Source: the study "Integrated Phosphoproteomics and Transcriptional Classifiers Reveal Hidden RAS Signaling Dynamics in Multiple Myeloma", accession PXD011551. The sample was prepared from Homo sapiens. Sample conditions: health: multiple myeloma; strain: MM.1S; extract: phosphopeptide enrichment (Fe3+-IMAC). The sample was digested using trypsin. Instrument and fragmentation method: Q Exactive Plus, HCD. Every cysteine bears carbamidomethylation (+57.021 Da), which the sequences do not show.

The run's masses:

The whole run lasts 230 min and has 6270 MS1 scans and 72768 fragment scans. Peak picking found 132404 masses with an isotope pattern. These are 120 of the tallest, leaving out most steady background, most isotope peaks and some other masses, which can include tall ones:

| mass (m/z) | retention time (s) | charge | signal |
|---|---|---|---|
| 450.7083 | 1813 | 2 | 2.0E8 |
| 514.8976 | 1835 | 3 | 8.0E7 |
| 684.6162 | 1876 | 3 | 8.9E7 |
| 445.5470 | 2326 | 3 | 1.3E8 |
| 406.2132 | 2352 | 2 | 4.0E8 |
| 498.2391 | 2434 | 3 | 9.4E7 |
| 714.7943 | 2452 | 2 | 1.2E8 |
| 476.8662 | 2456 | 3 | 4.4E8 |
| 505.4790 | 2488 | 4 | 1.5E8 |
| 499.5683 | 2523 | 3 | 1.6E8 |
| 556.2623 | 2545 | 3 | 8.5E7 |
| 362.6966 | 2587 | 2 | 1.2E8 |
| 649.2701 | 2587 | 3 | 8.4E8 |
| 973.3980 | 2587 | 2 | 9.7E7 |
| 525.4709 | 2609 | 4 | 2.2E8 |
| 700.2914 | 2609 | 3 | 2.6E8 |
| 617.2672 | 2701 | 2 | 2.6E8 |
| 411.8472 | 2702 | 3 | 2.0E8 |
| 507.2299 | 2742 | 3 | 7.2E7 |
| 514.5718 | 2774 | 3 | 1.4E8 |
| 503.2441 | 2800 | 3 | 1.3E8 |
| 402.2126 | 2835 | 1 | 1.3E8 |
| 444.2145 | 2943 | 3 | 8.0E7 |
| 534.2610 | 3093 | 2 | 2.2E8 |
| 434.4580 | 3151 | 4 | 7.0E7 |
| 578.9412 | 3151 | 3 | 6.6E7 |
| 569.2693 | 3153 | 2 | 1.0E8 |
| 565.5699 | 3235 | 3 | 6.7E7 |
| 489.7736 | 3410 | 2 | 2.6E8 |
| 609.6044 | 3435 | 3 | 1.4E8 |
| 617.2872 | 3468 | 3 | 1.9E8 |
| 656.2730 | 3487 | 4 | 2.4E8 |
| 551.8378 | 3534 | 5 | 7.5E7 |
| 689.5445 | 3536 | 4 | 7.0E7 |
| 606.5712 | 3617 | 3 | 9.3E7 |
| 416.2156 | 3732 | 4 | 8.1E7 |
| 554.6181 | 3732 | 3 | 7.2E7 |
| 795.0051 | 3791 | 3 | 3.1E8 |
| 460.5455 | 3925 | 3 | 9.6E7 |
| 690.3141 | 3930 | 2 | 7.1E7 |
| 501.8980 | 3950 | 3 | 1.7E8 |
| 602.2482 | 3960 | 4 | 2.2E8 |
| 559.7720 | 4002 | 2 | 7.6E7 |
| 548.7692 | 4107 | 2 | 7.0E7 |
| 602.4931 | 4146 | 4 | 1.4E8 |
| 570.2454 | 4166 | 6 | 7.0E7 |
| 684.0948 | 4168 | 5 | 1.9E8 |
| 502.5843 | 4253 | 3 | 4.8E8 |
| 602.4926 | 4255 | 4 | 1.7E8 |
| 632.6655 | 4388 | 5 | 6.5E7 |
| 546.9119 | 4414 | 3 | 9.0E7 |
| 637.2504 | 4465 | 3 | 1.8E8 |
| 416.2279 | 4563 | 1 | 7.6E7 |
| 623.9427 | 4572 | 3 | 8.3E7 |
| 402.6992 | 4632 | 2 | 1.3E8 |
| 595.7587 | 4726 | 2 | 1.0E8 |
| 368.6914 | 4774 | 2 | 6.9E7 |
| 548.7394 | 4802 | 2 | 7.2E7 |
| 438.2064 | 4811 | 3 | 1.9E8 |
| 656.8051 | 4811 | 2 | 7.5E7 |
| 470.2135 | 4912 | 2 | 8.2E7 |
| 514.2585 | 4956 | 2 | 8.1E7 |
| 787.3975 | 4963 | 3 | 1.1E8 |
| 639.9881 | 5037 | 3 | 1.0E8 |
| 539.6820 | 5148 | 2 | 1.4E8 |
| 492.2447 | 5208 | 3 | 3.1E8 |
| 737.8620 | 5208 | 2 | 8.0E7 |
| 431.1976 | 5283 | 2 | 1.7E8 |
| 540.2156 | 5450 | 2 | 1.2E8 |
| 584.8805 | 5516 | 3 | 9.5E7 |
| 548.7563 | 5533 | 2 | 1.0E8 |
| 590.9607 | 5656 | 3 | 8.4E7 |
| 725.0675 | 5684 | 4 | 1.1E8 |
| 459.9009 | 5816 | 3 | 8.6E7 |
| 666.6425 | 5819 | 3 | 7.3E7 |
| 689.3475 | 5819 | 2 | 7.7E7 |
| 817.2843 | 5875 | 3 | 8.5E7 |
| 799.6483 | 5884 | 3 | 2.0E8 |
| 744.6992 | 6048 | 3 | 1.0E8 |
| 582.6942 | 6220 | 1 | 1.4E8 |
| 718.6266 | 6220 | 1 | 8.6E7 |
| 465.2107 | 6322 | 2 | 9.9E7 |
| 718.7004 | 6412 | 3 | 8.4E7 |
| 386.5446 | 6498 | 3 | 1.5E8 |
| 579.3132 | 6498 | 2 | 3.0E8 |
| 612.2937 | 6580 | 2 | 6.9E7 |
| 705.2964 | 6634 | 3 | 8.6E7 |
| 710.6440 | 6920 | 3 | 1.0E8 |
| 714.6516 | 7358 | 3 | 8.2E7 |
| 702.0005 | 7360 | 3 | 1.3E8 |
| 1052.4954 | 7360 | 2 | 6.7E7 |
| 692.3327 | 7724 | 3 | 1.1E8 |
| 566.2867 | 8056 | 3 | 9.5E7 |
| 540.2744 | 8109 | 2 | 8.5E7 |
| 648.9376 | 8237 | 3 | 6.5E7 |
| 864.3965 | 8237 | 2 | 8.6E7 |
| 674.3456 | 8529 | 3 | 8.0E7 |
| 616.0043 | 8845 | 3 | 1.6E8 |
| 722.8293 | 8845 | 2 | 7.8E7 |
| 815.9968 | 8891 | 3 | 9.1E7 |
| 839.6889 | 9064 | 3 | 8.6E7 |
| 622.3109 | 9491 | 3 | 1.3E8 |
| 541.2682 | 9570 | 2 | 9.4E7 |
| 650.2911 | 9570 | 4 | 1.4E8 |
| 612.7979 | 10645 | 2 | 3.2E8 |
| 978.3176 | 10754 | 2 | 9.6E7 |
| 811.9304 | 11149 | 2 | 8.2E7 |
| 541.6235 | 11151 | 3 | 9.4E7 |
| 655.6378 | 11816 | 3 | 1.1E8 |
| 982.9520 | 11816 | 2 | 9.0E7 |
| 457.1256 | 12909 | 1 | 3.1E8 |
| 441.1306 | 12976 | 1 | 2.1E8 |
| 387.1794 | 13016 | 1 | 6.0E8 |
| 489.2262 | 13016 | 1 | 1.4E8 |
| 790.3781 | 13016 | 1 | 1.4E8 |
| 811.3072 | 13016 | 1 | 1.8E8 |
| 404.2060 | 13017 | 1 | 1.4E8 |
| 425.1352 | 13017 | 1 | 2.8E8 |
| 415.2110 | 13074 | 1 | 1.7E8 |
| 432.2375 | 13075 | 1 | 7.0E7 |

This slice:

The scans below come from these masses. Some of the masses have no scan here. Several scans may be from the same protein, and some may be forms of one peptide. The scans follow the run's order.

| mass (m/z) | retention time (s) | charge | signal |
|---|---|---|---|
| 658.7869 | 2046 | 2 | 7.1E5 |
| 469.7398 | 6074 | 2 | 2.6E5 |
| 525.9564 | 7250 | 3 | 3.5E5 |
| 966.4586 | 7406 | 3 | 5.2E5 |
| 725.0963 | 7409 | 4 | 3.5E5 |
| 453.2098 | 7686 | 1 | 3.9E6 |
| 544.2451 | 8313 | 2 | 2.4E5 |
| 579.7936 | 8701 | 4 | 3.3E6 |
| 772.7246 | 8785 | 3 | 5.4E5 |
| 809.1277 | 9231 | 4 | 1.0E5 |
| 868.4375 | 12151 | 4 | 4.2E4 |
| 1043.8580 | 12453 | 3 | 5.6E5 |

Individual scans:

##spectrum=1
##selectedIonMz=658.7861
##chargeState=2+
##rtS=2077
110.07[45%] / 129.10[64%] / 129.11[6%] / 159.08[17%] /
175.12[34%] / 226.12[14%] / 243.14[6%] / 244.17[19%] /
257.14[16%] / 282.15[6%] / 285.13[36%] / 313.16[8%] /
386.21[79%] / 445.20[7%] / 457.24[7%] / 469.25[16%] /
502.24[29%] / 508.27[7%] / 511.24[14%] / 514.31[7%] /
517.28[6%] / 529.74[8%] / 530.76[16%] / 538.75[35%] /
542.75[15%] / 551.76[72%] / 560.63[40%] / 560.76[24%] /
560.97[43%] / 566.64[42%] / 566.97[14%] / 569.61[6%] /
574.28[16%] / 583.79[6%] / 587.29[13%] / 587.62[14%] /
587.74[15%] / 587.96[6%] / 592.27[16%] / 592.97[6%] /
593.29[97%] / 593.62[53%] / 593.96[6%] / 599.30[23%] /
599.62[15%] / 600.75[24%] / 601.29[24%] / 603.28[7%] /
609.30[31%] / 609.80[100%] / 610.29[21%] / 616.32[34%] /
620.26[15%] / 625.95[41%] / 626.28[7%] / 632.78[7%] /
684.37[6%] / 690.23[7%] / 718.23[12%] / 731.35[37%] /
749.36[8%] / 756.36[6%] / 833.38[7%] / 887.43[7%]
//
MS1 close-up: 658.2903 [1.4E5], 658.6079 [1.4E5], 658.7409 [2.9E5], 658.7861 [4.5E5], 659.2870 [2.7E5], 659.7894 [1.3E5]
Proposed peptide: ASSNKDFT[Phospho]PNR 99%
Source protein: E3 ubiquitin-protein ligase RBBP6 (RBBP6, Q7Z6E9)
What each peak is: b2 = 159.08 | y1 = 175.12 | y3 = 386.21 | internal-SNKD = 445.20 | y4-H3PO4 = 469.25 | y9-H3PO4 2+ = 530.76 | y10-H3PO4 2+ = 574.28 | b6 = 603.28 | parent-H3PO4 2+ = 609.80 | y5-H3PO4 = 616.32 | y6-H3PO4 = 731.35 | b8-H3PO4 = 833.38

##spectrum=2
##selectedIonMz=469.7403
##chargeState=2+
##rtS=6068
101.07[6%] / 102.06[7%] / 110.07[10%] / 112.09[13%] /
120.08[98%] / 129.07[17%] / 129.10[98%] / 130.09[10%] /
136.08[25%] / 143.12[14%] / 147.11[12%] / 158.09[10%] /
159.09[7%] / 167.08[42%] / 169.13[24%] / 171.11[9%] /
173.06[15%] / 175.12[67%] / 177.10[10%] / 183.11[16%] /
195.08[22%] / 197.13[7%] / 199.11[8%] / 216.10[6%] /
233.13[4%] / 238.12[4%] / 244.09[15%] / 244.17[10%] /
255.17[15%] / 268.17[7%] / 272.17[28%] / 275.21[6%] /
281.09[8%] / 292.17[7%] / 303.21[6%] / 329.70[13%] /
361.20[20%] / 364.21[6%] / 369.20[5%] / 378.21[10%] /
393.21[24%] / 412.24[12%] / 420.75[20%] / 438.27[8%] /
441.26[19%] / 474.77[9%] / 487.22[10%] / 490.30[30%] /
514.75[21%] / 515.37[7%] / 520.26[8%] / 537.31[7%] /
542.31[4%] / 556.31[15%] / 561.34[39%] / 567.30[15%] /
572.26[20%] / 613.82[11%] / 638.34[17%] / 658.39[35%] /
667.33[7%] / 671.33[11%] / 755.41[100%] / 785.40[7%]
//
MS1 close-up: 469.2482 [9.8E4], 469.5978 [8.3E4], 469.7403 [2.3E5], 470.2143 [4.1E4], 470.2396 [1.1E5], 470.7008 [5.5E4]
Proposed peptide: IS[Phospho]PATTLR 99%
Source protein: AT-rich interactive domain-containing protein 3B (ARID3B, Q8IVW6)
What each peak is: R-NH3 immonium = 112.09 | y1-NH3 = 158.09 | y1 = 175.12 | b2-H3PO4 = 183.11 | b2 = 281.09 | y6 2+ = 329.70 | y7-H3PO4 2+ = 364.21 | parent-H3PO4 2+ = 420.75 | y4 = 490.30 | y5 = 561.34 | y6 = 658.39

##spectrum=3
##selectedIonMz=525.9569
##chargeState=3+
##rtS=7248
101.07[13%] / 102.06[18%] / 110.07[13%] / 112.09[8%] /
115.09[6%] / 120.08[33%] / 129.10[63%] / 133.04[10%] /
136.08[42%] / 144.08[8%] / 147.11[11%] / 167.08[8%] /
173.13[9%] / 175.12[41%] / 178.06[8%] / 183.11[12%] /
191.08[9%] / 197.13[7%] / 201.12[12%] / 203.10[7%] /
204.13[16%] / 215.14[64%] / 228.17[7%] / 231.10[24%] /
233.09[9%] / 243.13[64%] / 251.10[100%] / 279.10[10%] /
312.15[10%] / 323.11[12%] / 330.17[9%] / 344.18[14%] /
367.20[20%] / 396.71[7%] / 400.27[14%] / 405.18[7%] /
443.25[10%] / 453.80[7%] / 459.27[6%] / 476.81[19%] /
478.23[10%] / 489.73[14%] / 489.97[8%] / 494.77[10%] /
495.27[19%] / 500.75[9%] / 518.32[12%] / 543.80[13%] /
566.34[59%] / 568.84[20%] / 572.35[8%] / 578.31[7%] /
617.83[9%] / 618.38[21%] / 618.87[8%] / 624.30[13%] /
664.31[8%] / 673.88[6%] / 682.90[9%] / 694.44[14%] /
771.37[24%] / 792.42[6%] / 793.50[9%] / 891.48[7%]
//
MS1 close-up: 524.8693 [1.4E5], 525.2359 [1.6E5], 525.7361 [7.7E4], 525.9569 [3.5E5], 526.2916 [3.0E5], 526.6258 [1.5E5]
Proposed peptide: LEVTEIVKPS[Phospho]PKR 99%
Source protein: E3 ubiquitin-protein ligase RBBP6 (RBBP6, Q7Z6E9)
What each peak is: E immonium = 102.06 | R-NH3 immonium = 112.09 | y1 = 175.12 | a2 = 215.14 | b2 = 243.13 | internal-EVT-H2O = 312.15 | internal-EVT = 330.17 | internal-TEI = 344.18 | y6 2+ = 396.71 | y3 = 400.27 | b4 = 443.25 | y8-H3PO4 2+ = 453.80 | y9-H3PO4 2+ = 518.32 | y5-H3PO4 = 566.34 | y10-H3PO4 2+ = 568.84 | y10 2+ = 617.83 | y11-H3PO4 2+ = 618.38 | y5 = 664.31 | y12-H3PO4 2+ = 682.90 | y6-H3PO4 = 694.44 | y6 = 792.42 | y7-H3PO4 = 793.50 | y7 = 891.48

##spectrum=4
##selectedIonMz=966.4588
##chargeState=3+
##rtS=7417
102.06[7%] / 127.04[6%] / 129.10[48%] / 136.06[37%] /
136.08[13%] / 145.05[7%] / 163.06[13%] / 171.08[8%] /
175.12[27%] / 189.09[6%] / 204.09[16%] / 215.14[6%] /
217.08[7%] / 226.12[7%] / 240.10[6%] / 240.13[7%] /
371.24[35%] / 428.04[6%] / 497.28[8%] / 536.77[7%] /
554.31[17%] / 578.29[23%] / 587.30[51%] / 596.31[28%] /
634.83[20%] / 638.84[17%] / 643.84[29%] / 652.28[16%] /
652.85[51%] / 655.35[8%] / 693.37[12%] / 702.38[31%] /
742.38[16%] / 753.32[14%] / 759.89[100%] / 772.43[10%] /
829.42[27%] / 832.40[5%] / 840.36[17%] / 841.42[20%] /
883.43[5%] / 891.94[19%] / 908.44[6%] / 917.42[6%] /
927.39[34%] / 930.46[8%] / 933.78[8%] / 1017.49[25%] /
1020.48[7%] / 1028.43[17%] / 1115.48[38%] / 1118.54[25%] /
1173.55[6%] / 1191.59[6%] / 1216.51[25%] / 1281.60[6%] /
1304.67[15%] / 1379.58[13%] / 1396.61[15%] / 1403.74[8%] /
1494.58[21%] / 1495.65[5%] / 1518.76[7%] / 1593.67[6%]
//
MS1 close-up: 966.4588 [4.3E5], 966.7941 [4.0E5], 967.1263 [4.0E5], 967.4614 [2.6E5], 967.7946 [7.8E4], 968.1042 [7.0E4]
Proposed peptide: RKVTGTEGSSSTLVDYTSTSSTGGS[Phospho]PVR 98%
Source protein: E3 ubiquitin-protein ligase RBBP6 (RBBP6, Q7Z6E9)
What each peak is: E immonium = 102.06 | Y immonium = 136.08 | internal-ST-H2O = 171.08 | y1 = 175.12 | internal-ST = 189.09 | internal-TL = 215.14 | y3 = 371.24 | y5-H3PO4 = 497.28 | b11-H2O 2+ = 536.77 | y6-H3PO4 = 554.31 | b12-H2O 2+ = 587.30 | b12 2+ = 596.31 | b13-H2O 2+ = 643.84 | y6 = 652.28 | b13 2+ = 652.85 | y7-H3PO4 = 655.35 | b14-H2O 2+ = 693.37 | b14 2+ = 702.38 | y8-H3PO4 = 742.38 | y7 = 753.32 | b15 2+ = 759.89 | b7 = 772.43 | y9-H3PO4 = 829.42 | y8 = 840.36 | b16 2+ = 841.42 | b17-NH3 2+ = 883.43 | b17 2+ = 891.94 | y9 = 927.39 | y10-H3PO4 = 930.46 | parent-H3PO4 3+ = 933.78 | y11-H3PO4 = 1017.49 | b20-H2O 2+ = 1020.48 | y10 = 1028.43 | y11 = 1115.48 | y12-H3PO4 = 1118.54 | b12 = 1191.59 | y12 = 1216.51 | y13-H3PO4 = 1281.60 | b13 = 1304.67 | y13 = 1379.58 | y14-H3PO4 = 1396.61 | b14 = 1403.74 | y14 = 1494.58 | b15 = 1518.76 | y15 = 1593.67

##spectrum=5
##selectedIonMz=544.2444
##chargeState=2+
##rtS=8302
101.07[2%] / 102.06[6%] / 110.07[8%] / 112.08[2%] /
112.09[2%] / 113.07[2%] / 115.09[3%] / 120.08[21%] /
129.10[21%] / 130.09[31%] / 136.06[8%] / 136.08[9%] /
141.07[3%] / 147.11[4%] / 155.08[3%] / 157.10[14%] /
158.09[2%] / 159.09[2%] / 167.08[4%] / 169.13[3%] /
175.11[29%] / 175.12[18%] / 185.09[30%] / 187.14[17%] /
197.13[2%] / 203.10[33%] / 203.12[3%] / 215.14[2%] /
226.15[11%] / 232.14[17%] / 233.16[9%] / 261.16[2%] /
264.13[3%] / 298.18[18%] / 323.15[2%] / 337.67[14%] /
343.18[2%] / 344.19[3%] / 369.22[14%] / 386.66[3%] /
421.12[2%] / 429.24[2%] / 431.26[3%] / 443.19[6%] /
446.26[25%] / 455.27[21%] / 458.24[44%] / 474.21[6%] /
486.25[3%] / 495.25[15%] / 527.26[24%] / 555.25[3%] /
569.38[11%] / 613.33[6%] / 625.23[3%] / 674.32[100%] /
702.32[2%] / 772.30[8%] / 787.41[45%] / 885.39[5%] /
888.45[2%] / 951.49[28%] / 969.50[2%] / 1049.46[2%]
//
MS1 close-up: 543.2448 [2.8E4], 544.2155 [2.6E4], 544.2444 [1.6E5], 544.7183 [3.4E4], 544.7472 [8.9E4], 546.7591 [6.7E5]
Proposed peptide: TTIFS[Phospho]PEGR 99%
Source protein: Proteasome subunit alpha type-4 (PSMA4, P25789)
What each peak is: E immonium = 102.06 | R-NH3 immonium = 112.09 | F immonium = 120.08 | y1-NH3 = 158.09 | a2 = 175.11 | y1 = 175.12 | b2-H2O = 185.09 | internal-TI-CO = 187.14 | internal-TI-H2O = 197.13 | b2 = 203.10 | internal-TI = 215.14 | y2 = 232.14 | internal-IF-CO = 233.16 | internal-IF = 261.16 | y5-H3PO4 2+ = 264.13 | b3-H2O = 298.18 | y6-H3PO4 2+ = 337.67 | y6 2+ = 386.66 | y7 2+ = 443.19 | y4 = 458.24 | parent-H3PO4 2+ = 495.25 | y5-H3PO4 = 527.26 | y5 = 625.23 | y6-H3PO4 = 674.32 | y6 = 772.30 | y7-H3PO4 = 787.41 | y7 = 885.39 | y8-H3PO4 = 888.45

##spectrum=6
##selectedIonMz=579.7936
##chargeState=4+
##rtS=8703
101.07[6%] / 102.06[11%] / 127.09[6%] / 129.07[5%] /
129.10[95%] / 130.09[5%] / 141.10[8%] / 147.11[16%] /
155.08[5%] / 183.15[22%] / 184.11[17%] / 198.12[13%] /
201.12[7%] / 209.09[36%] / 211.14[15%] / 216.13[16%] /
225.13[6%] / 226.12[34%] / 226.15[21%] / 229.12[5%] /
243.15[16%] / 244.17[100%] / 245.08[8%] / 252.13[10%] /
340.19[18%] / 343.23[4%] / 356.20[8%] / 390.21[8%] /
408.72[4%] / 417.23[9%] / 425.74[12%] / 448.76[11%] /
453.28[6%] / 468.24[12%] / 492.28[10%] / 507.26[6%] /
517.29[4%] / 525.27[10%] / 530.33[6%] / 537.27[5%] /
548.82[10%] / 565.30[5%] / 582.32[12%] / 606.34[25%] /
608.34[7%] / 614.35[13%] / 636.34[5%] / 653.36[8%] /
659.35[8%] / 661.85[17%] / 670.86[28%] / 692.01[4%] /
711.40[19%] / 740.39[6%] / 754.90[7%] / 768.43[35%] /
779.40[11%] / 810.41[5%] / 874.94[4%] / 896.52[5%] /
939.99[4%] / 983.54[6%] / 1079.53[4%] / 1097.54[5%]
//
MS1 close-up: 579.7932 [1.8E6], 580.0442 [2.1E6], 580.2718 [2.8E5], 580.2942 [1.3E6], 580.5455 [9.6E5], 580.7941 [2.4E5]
Proposed peptide: NKPLEQS[Phospho]VEDLSKGPPSSVPK 99%
Source protein: Formin-like protein 1 (FMNL1, O95466)
What each peak is: Q immonium = 101.07 | E immonium = 102.06 | internal-GP-CO = 127.09 | y1-H2O = 129.10 | y1-NH3 = 130.09 | y1 = 147.11 | internal-GP = 155.08 | internal-PL-CO = 183.15 | internal-SK-H2O = 198.12 | internal-LS = 201.12 | internal-PL = 211.14 | internal-SK = 216.13 | b2-H2O = 225.13 | b2-NH3 = 226.12 | y2-H2O = 226.15 | internal-VE = 229.12 | b2 = 243.15 | y2 = 244.17 | internal-ED = 245.08 | internal-GPP = 252.13 | internal-PLE = 340.19 | y3 = 343.23 | y7 2+ = 356.20 | b7-H3PO4 2+ = 390.21 | y9 2+ = 448.76 | b4 = 453.28 | internal-PLEQ = 468.24 | y10 2+ = 492.28 | y5 = 517.29 | y11 2+ = 548.82 | b5-NH3 = 565.30 | b5 = 582.32 | y12 2+ = 606.34 | y6 = 614.35 | y13-H2O 2+ = 661.85 | y13 2+ = 670.86 | y19 3+ = 692.01 | y7 = 711.40 | y15-H3PO4 2+ = 754.90 | y8 = 768.43 | b7-H3PO4 = 779.40 | y9 = 896.52 | y18-H3PO4 2+ = 939.99 | y10 = 983.54

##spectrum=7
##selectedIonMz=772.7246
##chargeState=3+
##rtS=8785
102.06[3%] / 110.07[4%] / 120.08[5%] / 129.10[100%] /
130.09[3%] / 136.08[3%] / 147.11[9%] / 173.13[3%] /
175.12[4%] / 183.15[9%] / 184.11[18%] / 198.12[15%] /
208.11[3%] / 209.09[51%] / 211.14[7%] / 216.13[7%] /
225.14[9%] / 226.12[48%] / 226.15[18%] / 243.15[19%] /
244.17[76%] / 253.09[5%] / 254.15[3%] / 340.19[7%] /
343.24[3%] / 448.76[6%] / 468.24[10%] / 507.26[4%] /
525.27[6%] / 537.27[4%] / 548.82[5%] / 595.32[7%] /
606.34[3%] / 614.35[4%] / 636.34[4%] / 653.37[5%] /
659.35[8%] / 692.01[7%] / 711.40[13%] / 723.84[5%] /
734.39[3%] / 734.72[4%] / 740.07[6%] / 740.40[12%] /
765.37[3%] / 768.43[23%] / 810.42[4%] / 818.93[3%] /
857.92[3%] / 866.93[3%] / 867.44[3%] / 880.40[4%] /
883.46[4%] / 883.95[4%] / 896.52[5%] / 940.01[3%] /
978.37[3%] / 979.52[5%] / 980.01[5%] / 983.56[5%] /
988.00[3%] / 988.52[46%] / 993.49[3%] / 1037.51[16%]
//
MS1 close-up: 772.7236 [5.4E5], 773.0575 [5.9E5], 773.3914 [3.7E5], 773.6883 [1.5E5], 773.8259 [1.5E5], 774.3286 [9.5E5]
Same neutral mass as scan 6, in a different charge state. Shared peaks include that scan's y7, y8, y9, y9 2+, y10, y11 2+, y12 2+ and y19 3+.
Proposed peptide: NKPLEQS[Phospho]VEDLSKGPPSSVPK 99%
Source protein: Formin-like protein 1 (FMNL1, O95466)
What each peak is: E immonium = 102.06 | y1-H2O = 129.10 | y1-NH3 = 130.09 | y1 = 147.11 | internal-PL-CO = 183.15 | internal-SK-H2O = 198.12 | internal-PL = 211.14 | internal-SK = 216.13 | b2-H2O = 225.14 | b2-NH3 = 226.12 | y2-H2O = 226.15 | b2 = 243.15 | y2 = 244.17 | internal-PLE = 340.19 | y3 = 343.24 | y9 2+ = 448.76 | internal-PLEQ = 468.24 | y11 2+ = 548.82 | y12 2+ = 606.34 | y6 = 614.35 | y19 3+ = 692.01 | y7 = 711.40 | parent-H3PO4 3+ = 740.07 | parent-H3PO4 3+ 13C = 740.40 | y8 = 768.43 | y16-H3PO4 2+ = 818.93 | y9 = 896.52 | y10 = 983.56 | y19-H3PO4 2+ = 988.52 | y19 2+ = 1037.51

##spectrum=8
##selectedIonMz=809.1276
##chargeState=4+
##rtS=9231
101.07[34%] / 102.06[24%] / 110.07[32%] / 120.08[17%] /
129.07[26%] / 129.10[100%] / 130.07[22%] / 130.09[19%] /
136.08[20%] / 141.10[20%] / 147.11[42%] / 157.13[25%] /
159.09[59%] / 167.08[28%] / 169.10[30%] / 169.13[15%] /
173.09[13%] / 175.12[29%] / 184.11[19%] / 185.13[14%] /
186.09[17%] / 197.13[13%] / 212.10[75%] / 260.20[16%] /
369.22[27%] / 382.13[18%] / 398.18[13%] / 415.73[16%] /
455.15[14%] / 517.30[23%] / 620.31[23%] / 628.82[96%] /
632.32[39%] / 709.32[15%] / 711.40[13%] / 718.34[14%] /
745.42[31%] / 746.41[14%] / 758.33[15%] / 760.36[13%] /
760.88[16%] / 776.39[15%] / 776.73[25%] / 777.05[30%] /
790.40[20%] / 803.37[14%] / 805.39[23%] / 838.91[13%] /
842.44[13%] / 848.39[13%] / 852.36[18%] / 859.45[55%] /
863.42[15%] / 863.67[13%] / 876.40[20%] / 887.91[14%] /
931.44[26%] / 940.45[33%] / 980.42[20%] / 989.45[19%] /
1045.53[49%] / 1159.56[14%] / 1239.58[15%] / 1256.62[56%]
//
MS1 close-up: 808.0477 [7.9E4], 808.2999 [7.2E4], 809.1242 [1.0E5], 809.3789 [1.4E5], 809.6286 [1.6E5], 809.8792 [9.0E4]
Proposed peptide: EDHTKDASKAS[Phospho]PSVSTAGQPNWNLDEQLK 55% / EDHTKDAS[Phospho]KASPSVSTAGQPNWNLDEQLK 15% / EDHT[Phospho]KDASKASPSVSTAGQPNWNLDEQLK 15% / EDHTKDASKASPS[Phospho]VSTAGQPNWNLDEQLK 5%
Source protein: AT-rich interactive domain-containing protein 3B (ARID3B, Q8IVW6)
What each peak is under the best match: Q immonium = 101.07 | a1 = 102.06 | H immonium = 110.07 | internal-AG = 129.07 | y1-H2O = 129.10 | y1-NH3 = 130.09 | y1 = 147.11 | W immonium = 159.09 | internal-TA = 173.09 | internal-PN-CO = 184.11 | internal-GQ = 186.09 | internal-PN = 212.10 | y2 = 260.20 | b3 = 382.13 | internal-PNW = 398.18 | y4 = 517.30 | y10-NH3 2+ = 620.31 | y10 2+ = 628.82 | y5 = 632.32 | b14-H3PO4 2+ = 718.34 | b14-H2O 2+ = 758.33 | b16-H2O 2+ = 852.36 | y7 = 859.45 | b18-H3PO4 2+ = 876.40 | b19-H3PO4 2+ = 940.45 | b19-H2O 2+ = 980.42 | y8 = 1045.53 | y9 = 1159.56 | y10 = 1256.62

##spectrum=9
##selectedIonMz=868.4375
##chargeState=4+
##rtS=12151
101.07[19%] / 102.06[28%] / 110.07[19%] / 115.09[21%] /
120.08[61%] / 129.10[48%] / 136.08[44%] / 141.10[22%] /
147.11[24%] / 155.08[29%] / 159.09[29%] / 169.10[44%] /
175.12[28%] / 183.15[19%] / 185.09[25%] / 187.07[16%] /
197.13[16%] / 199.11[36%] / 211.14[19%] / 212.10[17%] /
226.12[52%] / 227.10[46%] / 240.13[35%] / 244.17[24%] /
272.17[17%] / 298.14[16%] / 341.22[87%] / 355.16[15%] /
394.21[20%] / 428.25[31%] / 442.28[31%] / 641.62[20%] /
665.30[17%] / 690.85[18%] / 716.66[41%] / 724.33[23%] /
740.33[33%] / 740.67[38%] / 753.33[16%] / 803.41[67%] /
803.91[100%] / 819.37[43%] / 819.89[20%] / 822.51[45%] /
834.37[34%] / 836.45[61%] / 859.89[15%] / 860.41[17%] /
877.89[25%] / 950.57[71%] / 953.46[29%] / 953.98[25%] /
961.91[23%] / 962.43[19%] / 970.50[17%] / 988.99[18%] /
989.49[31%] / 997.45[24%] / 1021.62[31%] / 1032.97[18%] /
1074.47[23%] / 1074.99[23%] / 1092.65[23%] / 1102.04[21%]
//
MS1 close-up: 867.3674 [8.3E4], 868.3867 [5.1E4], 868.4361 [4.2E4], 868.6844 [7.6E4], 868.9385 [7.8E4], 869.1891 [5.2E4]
Proposed peptide: EGRRPSY[Phospho]SSSLFGYSPAAATAAAAAGAPALLSPPK 35% / EGRRPSYSSS[Phospho]LFGYSPAAATAAAAAGAPALLSPPK 10% / EGRRPS[Phospho]YSSSLFGYSPAAATAAAAAGAPALLSPPK 10% / EGRRPSYS[Phospho]SSLFGYSPAAATAAAAAGAPALLSPPK 10%
Source protein: AT-rich interactive domain-containing protein 3B (ARID3B, Q8IVW6), if the peptide is right
What each peak is under the best match: a1 = 102.06 | F immonium = 120.08 | y1-H2O = 129.10 | Y immonium = 136.08 | y1 = 147.11 | b2 = 187.07 | internal-GAP = 226.12 | internal-PAA = 240.13 | y2 = 244.17 | y3 = 341.22 | y4 = 428.25 | b17 3+ = 641.62 | b18 3+ = 665.30 | b12 2+ = 724.33 | y8 = 822.51 | b14 2+ = 834.37 | b15 2+ = 877.89 | y10 = 950.57 | b18 2+ = 997.45 | y11 = 1021.62 | b19 2+ = 1032.97 | b20-H2O 2+ = 1074.47 | b20-NH3 2+ = 1074.99 | y12 = 1092.65

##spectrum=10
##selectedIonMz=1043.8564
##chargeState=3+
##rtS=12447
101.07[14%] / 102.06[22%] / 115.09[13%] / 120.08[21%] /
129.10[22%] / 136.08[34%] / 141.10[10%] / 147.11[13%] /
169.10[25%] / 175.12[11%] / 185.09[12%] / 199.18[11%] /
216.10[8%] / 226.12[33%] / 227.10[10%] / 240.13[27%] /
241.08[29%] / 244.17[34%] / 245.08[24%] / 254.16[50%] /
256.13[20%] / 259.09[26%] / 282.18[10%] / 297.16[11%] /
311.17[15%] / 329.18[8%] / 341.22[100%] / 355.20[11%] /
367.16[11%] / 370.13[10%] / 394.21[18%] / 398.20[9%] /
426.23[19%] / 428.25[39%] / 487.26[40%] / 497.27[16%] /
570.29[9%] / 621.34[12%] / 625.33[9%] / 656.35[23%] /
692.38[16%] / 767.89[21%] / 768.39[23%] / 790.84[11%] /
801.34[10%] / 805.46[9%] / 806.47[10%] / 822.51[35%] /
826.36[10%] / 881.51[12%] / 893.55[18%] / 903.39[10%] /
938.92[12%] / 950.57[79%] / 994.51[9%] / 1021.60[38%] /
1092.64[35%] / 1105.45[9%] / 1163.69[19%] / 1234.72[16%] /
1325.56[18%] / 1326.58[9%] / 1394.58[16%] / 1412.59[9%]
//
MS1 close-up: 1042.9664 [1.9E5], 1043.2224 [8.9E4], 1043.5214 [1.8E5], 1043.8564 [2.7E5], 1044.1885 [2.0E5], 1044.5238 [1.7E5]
Proposed peptide: RPSY[Phospho]SSSLFGYSPAAATAAAAAGAPALLSPPK via the M+1 peak 25% / RPSYSSS[Phospho]LFGYSPAAATAAAAAGAPALLSPPK via the M+1 peak 20% / RPSYS[Phospho]SSLFGYSPAAATAAAAAGAPALLSPPK via the M+1 peak 15% / RPSYSSSLFGY[Phospho]SPAAATAAAAAGAPALLSPPK via the M+1 peak 15%
Source protein: AT-rich interactive domain-containing protein 3B (ARID3B, Q8IVW6), if the peptide is right
What each peak is under the best match: F immonium = 120.08 | y1-H2O = 129.10 | Y immonium = 136.08 | internal-PA-CO = 141.10 | y1 = 147.11 | internal-PA = 169.10 | internal-PS = 185.09 | internal-GAP = 226.12 | internal-PAA = 240.13 | y2 = 244.17 | b2 = 254.16 | internal-SPA = 256.13 | internal-PAL = 282.18 | internal-AGAP = 297.16 | internal-PAAA = 311.17 | y3 = 341.22 | y4 = 428.25 | b14 2+ = 790.84 | y8 = 822.51 | b15 2+ = 826.36 | y9 = 893.55 | b17-H2O 2+ = 903.39 | b18-H2O 2+ = 938.92 | y10 = 950.57 | y11 = 1021.60 | y12 = 1092.64 | y14 = 1234.72 | b11 = 1325.56 | b12-H2O = 1394.58 | b12 = 1412.59

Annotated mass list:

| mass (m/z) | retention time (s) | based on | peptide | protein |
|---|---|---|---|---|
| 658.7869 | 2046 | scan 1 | ASSNKDFT[Phospho]PNR | RBBP6 |
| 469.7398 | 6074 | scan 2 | IS[Phospho]PATTLR | ARID3B |
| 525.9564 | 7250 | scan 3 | LEVTEIVKPS[Phospho]PKR | RBBP6 |
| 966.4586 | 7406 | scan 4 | RKVTGTEGSSSTLVDYTSTSSTGGS[Phospho]PVR | RBBP6 |
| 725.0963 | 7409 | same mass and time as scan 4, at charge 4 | RKVTGTEGSSSTLVDYTSTSSTGGS[Phospho]PVR | RBBP6 |
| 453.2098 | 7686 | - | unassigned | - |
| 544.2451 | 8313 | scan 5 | TTIFS[Phospho]PEGR | PSMA4 |
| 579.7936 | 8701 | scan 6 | NKPLEQS[Phospho]VEDLSKGPPSSVPK | FMNL1 |
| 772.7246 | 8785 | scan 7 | NKPLEQS[Phospho]VEDLSKGPPSSVPK | FMNL1 |
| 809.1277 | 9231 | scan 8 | EDHTKDASKAS[Phospho]PSVSTAGQPNWNLDEQLK (site uncertain) | ARID3B |
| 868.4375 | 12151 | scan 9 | EGRRPSY[Phospho]SSSLFGYSPAAATAAAAAGAPALLSPPK (only a guess) | ARID3B, if the peptide is right |
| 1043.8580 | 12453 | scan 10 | RPSY[Phospho]SSSLFGYSPAAATAAAAAGAPALLSPPK via the M+1 peak (only a guess) | ARID3B, if the peptide is right |

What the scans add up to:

- Scans 1, 3 and 4: 3 peptides of E3 ubiquitin-protein ligase RBBP6 (RBBP6, Q7Z6E9). These scans cover residues 1170-1182, 1253-1280 and 1461-1471 of its 1792 residues.
- Scans 2 and 8: 2 peptides of AT-rich interactive domain-containing protein 3B (ARID3B, Q8IVW6). These scans cover residues 155-183 and 380-387 of its 561 residues. Scans 9 and 10 may belong here too.